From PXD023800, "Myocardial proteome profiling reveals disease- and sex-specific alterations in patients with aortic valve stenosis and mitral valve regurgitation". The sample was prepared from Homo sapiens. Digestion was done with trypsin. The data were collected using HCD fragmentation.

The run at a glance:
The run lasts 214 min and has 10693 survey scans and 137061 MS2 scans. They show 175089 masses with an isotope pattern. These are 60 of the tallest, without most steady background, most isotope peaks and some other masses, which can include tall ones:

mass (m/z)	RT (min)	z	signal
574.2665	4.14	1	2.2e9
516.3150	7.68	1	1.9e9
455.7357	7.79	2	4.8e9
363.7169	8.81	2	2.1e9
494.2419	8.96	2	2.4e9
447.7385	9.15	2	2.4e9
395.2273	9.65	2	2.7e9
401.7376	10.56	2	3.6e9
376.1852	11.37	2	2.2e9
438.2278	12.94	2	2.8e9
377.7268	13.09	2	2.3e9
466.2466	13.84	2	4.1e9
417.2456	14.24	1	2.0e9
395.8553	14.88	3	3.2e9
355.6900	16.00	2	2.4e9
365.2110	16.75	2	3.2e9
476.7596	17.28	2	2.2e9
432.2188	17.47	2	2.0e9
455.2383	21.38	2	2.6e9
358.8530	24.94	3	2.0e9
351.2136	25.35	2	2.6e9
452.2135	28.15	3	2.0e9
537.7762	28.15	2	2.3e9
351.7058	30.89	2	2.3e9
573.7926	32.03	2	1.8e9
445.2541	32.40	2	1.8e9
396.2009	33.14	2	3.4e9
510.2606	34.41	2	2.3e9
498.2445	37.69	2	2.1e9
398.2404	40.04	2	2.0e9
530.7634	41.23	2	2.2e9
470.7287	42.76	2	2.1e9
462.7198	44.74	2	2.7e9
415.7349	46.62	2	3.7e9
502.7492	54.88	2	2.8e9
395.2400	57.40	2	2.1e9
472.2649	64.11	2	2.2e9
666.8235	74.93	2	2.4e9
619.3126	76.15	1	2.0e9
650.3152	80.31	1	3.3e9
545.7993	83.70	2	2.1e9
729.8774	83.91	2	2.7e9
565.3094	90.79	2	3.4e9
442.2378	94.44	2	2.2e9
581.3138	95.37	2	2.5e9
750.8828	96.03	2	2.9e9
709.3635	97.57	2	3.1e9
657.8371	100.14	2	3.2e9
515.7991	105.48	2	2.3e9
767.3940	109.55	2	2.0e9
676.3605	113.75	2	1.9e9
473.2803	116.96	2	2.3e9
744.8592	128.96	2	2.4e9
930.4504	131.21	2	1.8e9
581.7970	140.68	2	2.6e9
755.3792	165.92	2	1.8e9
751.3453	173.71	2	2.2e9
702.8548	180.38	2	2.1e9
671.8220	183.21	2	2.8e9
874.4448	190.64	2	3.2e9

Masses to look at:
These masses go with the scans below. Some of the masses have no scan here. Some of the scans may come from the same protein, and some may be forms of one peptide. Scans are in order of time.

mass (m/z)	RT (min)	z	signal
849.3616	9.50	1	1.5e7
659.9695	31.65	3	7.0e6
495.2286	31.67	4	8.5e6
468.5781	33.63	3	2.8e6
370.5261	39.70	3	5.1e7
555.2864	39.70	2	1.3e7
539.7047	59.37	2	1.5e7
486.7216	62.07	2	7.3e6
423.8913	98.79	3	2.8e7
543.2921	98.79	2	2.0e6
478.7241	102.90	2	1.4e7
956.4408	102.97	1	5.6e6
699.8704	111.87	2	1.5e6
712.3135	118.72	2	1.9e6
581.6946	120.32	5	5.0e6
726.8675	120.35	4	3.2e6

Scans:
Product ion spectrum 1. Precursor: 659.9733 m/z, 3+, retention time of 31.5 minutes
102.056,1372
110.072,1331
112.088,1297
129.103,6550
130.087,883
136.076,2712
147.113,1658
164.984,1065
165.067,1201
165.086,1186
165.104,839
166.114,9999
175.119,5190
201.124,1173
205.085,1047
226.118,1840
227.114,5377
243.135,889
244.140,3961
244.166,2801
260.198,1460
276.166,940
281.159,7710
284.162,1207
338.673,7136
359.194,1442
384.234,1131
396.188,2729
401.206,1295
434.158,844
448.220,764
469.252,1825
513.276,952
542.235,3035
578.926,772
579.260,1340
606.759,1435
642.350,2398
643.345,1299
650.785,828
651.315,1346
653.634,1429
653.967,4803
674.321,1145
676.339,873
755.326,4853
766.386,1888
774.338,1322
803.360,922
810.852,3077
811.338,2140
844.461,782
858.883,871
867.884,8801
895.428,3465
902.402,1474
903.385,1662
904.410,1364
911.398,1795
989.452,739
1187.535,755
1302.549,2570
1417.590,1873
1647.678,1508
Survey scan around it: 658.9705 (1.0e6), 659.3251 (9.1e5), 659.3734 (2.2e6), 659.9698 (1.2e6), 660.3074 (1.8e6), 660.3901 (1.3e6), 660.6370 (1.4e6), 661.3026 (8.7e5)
Ion assignments:
m/z 175.12: y1 +R
m/z 166.11: y2^2+ +R
m/z 281.16: y4^2+ +TE
m/z 676.34: y5 +D
m/z 338.67: y5^2+
m/z 396.19: y6^2+ +D
m/z 542.24: y8^2+ +YE
m/z 606.76: y9^2+ +E
m/z 755.33: y12^2+ +PAE
m/z 867.88: y14^2+ +PQ
m/z 578.93: y14^3+
m/z 244.14: b2 +SR
m/z 469.25: b4 +PQ
m/z 766.39: b7 +PAE
m/z 895.43: b8 +E
m/z 448.22: b8^2+
m/z 1187.54: b10 +YE
m/z 1417.59: b12 +DD
m/z 1647.68: b14 +TE
m/z 902.40: b15^2+ +R
m/z 774.34: y6-17
m/z 903.39: y7-17
m/z 858.88: y14-18^2+
m/z 227.11: b2-17
m/z 653.97: p-18^3+
m/z 989.45: p^2+
m/z 226.12: int PQ
m/z 102.06: E immonium
m/z 112.09: R-17 immonium
m/z 136.08: Y immonium
m/z 579.26: y14^3+ isotope
Likeliest peptide: SRPQPAEEYEDDTERR
Match probability: 0.90
Other possibilities: none close
Source protein: Titin (TTN, Q8WZ42)

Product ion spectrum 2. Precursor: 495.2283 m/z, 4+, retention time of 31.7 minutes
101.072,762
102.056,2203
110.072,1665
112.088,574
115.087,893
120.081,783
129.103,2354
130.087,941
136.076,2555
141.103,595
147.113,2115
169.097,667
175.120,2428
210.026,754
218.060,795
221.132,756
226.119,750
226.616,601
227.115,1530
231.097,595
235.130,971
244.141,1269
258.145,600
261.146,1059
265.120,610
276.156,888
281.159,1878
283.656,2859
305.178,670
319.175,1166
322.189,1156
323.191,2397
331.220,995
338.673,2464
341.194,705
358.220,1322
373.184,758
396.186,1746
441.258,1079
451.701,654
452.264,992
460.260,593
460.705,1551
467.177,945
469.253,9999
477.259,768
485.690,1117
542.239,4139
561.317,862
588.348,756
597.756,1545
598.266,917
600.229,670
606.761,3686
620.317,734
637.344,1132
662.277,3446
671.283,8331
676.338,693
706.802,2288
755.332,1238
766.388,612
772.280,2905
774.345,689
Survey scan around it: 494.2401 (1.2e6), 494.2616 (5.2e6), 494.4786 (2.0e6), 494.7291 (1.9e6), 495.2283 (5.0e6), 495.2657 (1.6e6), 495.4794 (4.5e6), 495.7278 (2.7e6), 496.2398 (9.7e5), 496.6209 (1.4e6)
The same neutral mass as scan 1, at another charge and at about the same time. The peaks in common include scan 1's y1, y4^2+, y5, y5^2+, y6^2+, y8^2+, y9^2+ and y12^2+.
Ion assignments:
m/z 175.12: y1 +R
m/z 331.22: y2 +R
m/z 460.26: y3 +E
m/z 561.32: y4 +T
m/z 281.16: y4^2+
m/z 676.34: y5 +D
m/z 338.67: y5^2+
m/z 226.12: y5^3+
m/z 396.19: y6^2+ +D
m/z 460.71: y7^2+ +E
m/z 542.24: y8^2+ +Y
m/z 606.76: y9^2+ +E
m/z 671.28: y10^2+ +E
m/z 706.80: y11^2+ +A
m/z 755.33: y12^2+ +P
m/z 244.14: b2 +SR
m/z 341.19: b3 +P
m/z 469.25: b4 +Q
m/z 235.13: b4^2+
m/z 283.66: b5^2+ +P
m/z 637.34: b6 +A
m/z 319.18: b6^2+
m/z 766.39: b7 +E
m/z 774.35: y6-17
m/z 451.70: y7-18^2+
m/z 597.76: y9-18^2+
m/z 662.28: y10-18^2+
m/z 227.12: b2-17
m/z 226.62: b4-17^2+
m/z 620.32: b6-17
m/z 441.26: a4
m/z 141.10: int PA-28
m/z 169.10: int PA
m/z 231.10: int TE
m/z 101.07: Q immonium
m/z 102.06: E immonium
m/z 112.09: R-17 immonium
m/z 136.08: Y immonium
Likeliest peptide: SRPQPAEEYEDDTERR
Match probability: 0.99
Other possibilities: none close
Source protein: Titin (TTN, Q8WZ42)

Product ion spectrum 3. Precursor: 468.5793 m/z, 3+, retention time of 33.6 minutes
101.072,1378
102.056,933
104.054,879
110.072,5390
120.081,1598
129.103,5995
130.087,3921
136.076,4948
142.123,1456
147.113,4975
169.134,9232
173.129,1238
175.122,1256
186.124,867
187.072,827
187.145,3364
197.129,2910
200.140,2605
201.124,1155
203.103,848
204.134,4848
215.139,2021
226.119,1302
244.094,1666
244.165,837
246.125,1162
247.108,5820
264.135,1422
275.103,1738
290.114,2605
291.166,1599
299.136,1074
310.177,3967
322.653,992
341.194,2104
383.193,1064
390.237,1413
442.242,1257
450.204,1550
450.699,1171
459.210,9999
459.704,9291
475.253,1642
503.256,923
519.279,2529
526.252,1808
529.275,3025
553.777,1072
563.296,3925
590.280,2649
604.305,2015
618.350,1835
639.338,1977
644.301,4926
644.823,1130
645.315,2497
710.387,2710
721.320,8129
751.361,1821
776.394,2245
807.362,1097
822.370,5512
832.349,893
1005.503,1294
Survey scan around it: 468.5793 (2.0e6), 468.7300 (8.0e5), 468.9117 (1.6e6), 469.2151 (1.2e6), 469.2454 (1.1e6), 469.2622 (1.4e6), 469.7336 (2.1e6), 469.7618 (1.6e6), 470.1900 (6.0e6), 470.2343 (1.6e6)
Ion assignments:
m/z 147.11: y1 +K
m/z 310.18: y2 +Y
m/z 526.25: y4 +SE
m/z 639.34: y5 +L
m/z 776.39: y6 +H
m/z 1005.50: y8 +TQ
m/z 503.26: y8^2+
m/z 553.78: y9^2+ +T
m/z 604.31: y10^2+ +T
m/z 197.13: b2 +PV
m/z 129.10: y1-18
m/z 130.09: y1-17
m/z 169.13: a2
m/z 101.07: Q immonium
m/z 102.06: E immonium
m/z 110.07: H immonium
m/z 136.08: Y immonium
Likeliest peptide: PVTTTQHLSEYK
Match probability: 0.99
Other possibilities: none close
Source protein: Titin (TTN, Q8WZ42)

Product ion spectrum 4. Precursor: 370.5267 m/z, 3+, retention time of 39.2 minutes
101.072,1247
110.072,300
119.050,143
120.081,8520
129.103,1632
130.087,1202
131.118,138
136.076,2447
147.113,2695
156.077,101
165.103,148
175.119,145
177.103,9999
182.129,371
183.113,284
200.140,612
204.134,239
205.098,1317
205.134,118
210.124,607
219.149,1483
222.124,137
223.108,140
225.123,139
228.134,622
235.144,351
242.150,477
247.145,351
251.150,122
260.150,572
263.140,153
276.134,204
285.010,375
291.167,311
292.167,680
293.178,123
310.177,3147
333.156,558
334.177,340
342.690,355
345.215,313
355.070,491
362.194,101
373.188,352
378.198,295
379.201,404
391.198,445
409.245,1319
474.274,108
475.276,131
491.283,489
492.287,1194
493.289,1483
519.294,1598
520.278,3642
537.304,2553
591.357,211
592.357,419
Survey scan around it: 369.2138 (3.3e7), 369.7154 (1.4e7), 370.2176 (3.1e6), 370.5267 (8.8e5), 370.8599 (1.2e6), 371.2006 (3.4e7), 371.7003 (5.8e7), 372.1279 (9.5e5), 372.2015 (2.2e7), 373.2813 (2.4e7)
Ion assignments:
m/z 147.11: y1 +K
m/z 345.22: y3 +PT
m/z 129.10: y1-18
m/z 130.09: y1-17
m/z 223.11: a2
m/z 110.07: H immonium
m/z 136.08: Y immonium
Likeliest peptide: YSTYHIPTK
Match probability: 0.85
Other possibilities: none close
Source protein: Titin (TTN, Q8WZ42)

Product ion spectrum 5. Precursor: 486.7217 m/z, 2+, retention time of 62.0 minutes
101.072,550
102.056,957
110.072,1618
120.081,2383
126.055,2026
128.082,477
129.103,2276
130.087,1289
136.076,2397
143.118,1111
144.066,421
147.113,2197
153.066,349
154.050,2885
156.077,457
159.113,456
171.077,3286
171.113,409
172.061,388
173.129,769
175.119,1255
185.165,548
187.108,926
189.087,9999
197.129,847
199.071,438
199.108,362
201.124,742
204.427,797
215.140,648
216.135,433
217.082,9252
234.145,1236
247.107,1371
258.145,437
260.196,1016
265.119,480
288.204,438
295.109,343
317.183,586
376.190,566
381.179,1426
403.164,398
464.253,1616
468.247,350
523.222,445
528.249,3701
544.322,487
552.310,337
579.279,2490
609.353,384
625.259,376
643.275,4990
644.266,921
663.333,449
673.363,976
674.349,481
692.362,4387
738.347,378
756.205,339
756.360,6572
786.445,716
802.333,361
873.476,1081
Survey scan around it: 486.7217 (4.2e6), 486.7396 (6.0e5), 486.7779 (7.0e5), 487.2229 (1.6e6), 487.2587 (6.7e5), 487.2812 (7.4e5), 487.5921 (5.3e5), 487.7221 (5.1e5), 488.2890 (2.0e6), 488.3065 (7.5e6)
Ion assignments:
m/z 147.11: y1 +K
m/z 234.15: y2 +S
m/z 381.18: y3 +M(+15.99)
m/z 528.25: y4 +F
m/z 643.28: y5 +D
m/z 756.36: y6 +L
m/z 217.08: b2 +SE
m/z 129.10: y1-18
m/z 130.09: y1-17
m/z 216.14: y2-18
m/z 317.18: y3-64
m/z 464.25: y4-64
m/z 579.28: y5-64
m/z 625.26: y5-18
m/z 692.36: y6-64
m/z 738.35: y6-18
m/z 199.07: b2-18
m/z 189.09: a2
m/z 295.11: int FM(+15.99)
m/z 376.19: int LDF
m/z 523.22: int LDFM(+15.99)
m/z 102.06: E immonium
m/z 120.08: F immonium
Likeliest peptide: SELDFM(+15.99)SK
Match probability: 0.99
Other possibilities: none close
Source protein: Titin (TTN, Q8WZ42)

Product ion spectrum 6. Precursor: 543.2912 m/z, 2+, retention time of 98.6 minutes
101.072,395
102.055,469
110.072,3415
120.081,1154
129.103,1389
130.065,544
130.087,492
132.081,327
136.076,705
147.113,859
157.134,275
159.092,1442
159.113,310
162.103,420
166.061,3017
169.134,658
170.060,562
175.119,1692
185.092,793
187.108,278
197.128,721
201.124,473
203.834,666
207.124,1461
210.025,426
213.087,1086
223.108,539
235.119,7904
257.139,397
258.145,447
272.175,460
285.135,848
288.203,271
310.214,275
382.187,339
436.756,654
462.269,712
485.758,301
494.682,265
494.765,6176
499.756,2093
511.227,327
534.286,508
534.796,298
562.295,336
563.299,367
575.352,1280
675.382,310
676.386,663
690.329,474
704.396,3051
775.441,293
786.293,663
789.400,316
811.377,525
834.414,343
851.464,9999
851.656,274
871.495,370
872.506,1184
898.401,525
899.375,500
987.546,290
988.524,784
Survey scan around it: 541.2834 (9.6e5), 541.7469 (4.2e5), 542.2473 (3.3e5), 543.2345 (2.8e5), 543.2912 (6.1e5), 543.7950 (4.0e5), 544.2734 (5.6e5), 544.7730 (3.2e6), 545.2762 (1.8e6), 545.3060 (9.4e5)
Ion assignments:
m/z 175.12: y1 +R
m/z 288.20: y2 +L
m/z 462.27: y4 +SS
m/z 575.35: y5 +L
m/z 704.40: y6 +E
m/z 851.46: y7 +F
m/z 988.52: y8 +H
m/z 494.77: y8^2+
m/z 235.12: b2 +PH
m/z 382.19: b3 +F
m/z 511.23: b4 +E
m/z 485.76: y8-18^2+
m/z 207.12: a2
m/z 534.29: p-18^2+
m/z 201.12: int LS
m/z 257.14: int HF-28
m/z 285.14: int HF
m/z 102.06: E immonium
m/z 110.07: H immonium
m/z 120.08: F immonium
Likeliest peptide: PHFELSSLR
Match probability: 0.99
Other possibilities: none close
Source protein: Titin (TTN, Q8WZ42)

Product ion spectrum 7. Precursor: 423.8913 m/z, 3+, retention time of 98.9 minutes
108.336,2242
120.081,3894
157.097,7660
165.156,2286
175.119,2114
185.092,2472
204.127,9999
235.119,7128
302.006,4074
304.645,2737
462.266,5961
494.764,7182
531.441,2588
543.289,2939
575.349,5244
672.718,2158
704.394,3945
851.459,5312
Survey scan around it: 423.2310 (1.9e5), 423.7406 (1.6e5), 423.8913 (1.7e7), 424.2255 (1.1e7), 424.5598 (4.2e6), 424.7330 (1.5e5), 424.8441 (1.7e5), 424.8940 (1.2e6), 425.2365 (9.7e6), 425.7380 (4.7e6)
Against scan 6, this peptide measures about 184.08 Da heavier. The two peak together, so the shorter may have broken off the longer in the ion source. Recurring here: that scan's y1, y4, y5, y6, y7 and y8^2+.
Ion assignments:
m/z 175.12: y1 +R
m/z 462.27: y4 +SSL
m/z 575.35: y5 +L
m/z 704.39: y6 +E
m/z 851.46: y7 +F
m/z 494.76: y8^2+ +H
m/z 543.29: y9^2+ +P
m/z 185.09: b2 +SP
m/z 157.10: a2
m/z 235.12: int PH
m/z 120.08: F immonium
Likeliest peptide: SPPHFELSSLR
Match probability: 0.99
Other possibilities: none close
Source protein: Titin (TTN, Q8WZ42)

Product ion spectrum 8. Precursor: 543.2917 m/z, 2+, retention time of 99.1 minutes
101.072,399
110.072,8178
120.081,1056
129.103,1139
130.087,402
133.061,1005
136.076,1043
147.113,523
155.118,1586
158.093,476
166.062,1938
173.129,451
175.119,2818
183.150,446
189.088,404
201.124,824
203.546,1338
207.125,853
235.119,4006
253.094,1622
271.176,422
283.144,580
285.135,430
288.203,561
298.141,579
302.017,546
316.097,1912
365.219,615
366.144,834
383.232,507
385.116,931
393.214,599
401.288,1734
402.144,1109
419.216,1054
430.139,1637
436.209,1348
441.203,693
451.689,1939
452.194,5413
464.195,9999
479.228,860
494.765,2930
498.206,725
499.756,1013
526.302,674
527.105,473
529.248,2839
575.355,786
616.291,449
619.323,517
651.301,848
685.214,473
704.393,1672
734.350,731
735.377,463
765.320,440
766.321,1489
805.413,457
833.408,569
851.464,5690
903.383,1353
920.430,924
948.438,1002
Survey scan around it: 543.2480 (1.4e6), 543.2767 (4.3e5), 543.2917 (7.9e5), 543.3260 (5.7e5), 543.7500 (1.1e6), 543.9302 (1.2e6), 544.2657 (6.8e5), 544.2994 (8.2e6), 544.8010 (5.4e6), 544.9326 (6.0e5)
Same precursor as scan 6. Shared peaks include scan 6's b2, y1, y2, y5, y6, y7 and y8^2+.
Ion assignments:
m/z 175.12: y1 +R
m/z 288.20: y2 +L
m/z 575.36: y5 +LSS
m/z 704.39: y6 +E
m/z 851.46: y7 +F
m/z 494.77: y8^2+ +H
m/z 235.12: b2 +PH
m/z 158.09: y1-17
m/z 271.18: y2-17
m/z 207.13: a2
m/z 110.07: H immonium
m/z 120.08: F immonium
Likeliest peptide: PHFELSSLR
Match probability: 0.99
Other possibilities: none close
Source protein: Titin (TTN, Q8WZ42)

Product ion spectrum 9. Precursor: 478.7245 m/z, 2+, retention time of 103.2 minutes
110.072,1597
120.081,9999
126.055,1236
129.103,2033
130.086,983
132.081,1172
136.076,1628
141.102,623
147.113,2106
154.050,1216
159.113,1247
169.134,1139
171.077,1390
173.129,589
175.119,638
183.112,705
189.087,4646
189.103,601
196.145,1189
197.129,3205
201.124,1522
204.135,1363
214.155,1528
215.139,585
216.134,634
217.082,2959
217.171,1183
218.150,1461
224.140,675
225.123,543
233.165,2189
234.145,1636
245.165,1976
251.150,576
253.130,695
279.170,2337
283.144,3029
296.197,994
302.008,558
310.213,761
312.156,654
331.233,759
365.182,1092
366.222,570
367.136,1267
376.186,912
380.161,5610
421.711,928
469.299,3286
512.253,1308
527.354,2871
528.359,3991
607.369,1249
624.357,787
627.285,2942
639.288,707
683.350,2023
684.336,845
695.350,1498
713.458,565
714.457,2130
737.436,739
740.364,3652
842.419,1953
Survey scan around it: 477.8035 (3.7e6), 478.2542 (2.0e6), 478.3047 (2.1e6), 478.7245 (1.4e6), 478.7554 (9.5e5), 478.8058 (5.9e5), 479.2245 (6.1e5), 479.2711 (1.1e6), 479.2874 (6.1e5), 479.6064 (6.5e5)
Compared with scan 5, the neutral mass is about 15.99 Da lighter. The peaks in common include scan 5's b2, y1 and y2. Shifted by that mass: scan 5's y3 to 365.18, y4 to 512.25, y5 to 627.29, y6 to 740.36.
Ion assignments:
m/z 147.11: y1 +K
m/z 234.15: y2 +S
m/z 365.18: y3 +M
m/z 512.25: y4 +F
m/z 627.29: y5 +D
m/z 740.36: y6 +L
m/z 217.08: b2 +SE
m/z 129.10: y1-18
m/z 130.09: y1-17
m/z 216.13: y2-18
m/z 312.16: b3-18
m/z 189.09: a2
m/z 376.19: int LDF
m/z 120.08: F immonium
Likeliest peptide: SELDFMSK
Match probability: 0.99
Other possibilities: none close
Source protein: Titin (TTN, Q8WZ42)

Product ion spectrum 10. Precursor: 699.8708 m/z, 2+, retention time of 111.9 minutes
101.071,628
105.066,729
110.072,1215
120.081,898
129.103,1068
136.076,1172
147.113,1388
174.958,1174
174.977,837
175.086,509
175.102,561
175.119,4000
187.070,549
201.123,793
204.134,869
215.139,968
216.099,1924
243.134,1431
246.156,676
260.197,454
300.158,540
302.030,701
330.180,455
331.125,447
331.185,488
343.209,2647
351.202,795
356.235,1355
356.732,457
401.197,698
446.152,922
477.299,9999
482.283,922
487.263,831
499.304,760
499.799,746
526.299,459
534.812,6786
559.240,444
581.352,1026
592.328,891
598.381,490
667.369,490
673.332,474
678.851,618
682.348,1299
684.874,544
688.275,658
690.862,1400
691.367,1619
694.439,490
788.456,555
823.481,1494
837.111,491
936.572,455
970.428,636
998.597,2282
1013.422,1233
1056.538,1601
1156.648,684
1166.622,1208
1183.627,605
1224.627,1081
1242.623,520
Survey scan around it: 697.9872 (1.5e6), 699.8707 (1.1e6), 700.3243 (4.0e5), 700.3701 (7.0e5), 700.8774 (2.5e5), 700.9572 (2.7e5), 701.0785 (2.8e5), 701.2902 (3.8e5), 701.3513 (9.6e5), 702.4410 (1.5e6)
Ion assignments:
m/z 175.12: y1 +R
m/z 246.16: y2 +A
m/z 343.21: y3 +P
m/z 499.30: y4 +R
m/z 598.38: y5 +V
m/z 356.24: y6^2+ +I
m/z 477.30: y8^2+ +LE
m/z 534.81: y9^2+ +D
m/z 592.33: y10^2+ +D
m/z 216.10: b2 +SQ
m/z 331.13: b3 +D
m/z 446.15: b4 +D
m/z 559.24: b5 +L
m/z 688.28: b6 +E
m/z 1056.54: b9 +IVR
m/z 1224.63: b11 +PA
m/z 482.28: y4-17
m/z 581.35: y5-17
m/z 694.44: y6-17
m/z 823.48: y7-17
m/z 936.57: y8-17
m/z 526.30: y9-17^2+
m/z 1166.62: y10-17
m/z 690.86: p-18^2+
m/z 691.37: p-17^2+
m/z 215.14: int LE-28
m/z 243.13: int LE
m/z 101.07: Q immonium
Likeliest peptide: SQDDLEIVRPAR
Match probability: 0.99
Other possibilities: none close
Source protein: Titin (TTN, Q8WZ42)

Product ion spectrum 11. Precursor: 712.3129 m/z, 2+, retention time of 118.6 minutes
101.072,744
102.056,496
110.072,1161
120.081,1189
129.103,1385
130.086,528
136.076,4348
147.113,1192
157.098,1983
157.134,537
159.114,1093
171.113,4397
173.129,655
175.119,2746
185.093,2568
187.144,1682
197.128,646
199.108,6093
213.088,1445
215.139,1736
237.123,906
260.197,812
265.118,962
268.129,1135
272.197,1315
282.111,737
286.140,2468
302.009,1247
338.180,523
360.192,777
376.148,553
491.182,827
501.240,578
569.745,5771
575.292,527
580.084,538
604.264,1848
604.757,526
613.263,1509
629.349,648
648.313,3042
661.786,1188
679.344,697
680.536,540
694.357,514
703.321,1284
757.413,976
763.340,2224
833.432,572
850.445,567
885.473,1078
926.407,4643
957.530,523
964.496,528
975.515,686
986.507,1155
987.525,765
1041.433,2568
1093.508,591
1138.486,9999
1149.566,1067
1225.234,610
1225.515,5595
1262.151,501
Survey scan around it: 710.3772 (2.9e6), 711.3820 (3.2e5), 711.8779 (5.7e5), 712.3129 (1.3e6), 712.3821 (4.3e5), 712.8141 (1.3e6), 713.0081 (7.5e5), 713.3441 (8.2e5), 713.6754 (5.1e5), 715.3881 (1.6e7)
Ion assignments:
m/z 175.12: y1 +R
m/z 338.18: y2 +Y
m/z 501.24: y3 +Y
m/z 648.31: y4 +F
m/z 763.34: y5 +D
m/z 926.41: y6 +Y
m/z 1041.43: y7 +D
m/z 1138.49: y8 +P
m/z 569.75: y8^2+
m/z 1225.52: y9 +S
m/z 613.26: y9^2+
m/z 661.79: y10^2+ +P
m/z 199.11: b2 +TP
m/z 286.14: b3 +S
m/z 604.26: y9-18^2+
m/z 268.13: b3-18
m/z 171.11: a2
m/z 157.10: int PS-28
m/z 185.09: int PS
m/z 213.09: int PD
m/z 376.15: int PDY
m/z 120.08: F immonium
m/z 136.08: Y immonium
Likeliest peptide: TPSPDYDFYYR
Match probability: 0.99
Other possibilities: none close
Source protein: Titin (TTN, Q8WZ42)

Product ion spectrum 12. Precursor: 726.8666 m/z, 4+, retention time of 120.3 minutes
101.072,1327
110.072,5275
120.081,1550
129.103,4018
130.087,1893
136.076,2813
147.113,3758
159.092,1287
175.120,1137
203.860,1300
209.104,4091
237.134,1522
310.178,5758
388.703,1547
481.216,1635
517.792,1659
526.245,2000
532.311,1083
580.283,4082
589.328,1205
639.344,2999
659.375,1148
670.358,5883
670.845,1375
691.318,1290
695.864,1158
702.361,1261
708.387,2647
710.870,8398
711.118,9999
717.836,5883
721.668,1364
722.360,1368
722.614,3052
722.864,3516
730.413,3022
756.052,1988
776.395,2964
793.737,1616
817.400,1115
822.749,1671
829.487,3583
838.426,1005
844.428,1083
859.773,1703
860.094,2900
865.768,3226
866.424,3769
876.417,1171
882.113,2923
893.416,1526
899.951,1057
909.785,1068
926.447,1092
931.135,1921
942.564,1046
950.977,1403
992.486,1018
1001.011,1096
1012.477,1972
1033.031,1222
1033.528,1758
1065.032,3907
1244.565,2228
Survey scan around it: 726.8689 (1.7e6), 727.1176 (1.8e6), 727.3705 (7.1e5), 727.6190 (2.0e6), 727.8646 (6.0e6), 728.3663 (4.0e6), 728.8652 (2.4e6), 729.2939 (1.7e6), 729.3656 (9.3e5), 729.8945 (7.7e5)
Compared with scan 3, this peptide measures about 1500.72 Da heavier. Recurring here: scan 3's y1, y2, y4, y5 and y6.
Ion assignments:
m/z 147.11: y1 +K
m/z 310.18: y2 +Y
m/z 526.25: y4 +SE
m/z 639.34: y5 +L
m/z 776.40: y6 +H
m/z 388.70: y6^2+
m/z 702.36: y12^2+
m/z 882.11: y22^3+
m/z 931.14: y23^3+ +M(+15.99)
m/z 899.95: b15^2+
m/z 1001.01: b17^2+ +TT
m/z 1065.03: b18^2+ +Q
m/z 756.05: b19^3+ +H
m/z 793.74: b20^3+ +L
m/z 822.75: b21^3+ +S
m/z 865.77: b22^3+ +E
m/z 129.10: y1-18
m/z 130.09: y1-17
m/z 992.49: b17-17^2+
m/z 710.87: p-64^4+
m/z 722.36: p-18^4+
m/z 722.61: p-17^4+
m/z 101.07: Q immonium
m/z 110.07: H immonium
m/z 136.08: Y immonium
m/z 711.12: p-64^4+ isotope
m/z 722.86: p-17^4+ isotope
Likeliest peptide: IM(+15.99)AEREDEELLRPVTTTQHLSEYK
Match probability: 0.90
Other possibilities: none close
Source protein: Titin (TTN, Q8WZ42)

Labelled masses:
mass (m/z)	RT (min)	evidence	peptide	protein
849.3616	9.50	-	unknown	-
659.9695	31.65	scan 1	SRPQPAEEYEDDTERR	TTN
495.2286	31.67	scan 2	SRPQPAEEYEDDTERR	TTN
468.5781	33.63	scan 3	PVTTTQHLSEYK	TTN
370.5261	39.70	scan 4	YSTYHIPTK	TTN
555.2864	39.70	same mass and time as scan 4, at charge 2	YSTYHIPTK	TTN
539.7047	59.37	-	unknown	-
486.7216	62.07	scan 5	SELDFM(+15.99)SK	TTN
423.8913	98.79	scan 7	SPPHFELSSLR	TTN
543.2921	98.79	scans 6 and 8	PHFELSSLR	TTN
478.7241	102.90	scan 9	SELDFMSK	TTN
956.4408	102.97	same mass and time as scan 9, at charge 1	SELDFMSK	TTN
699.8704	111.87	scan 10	SQDDLEIVRPAR	TTN
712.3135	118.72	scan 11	TPSPDYDFYYR	TTN
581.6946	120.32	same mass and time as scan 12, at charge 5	IM(+15.99)AEREDEELLRPVTTTQHLSEYK	TTN
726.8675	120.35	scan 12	IM(+15.99)AEREDEELLRPVTTTQHLSEYK	TTN

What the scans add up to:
- Scans 1, 2, 3, 4, 5, 6, 7, 8, 9, 10, 11 and 12: 9 peptides of Titin (TTN, Q8WZ42). These scans cover residues 32984-32995, 32998-33008, 33058-33068, 33087-33095, 33123-33154 and 33219-33234 of its 34350 residues.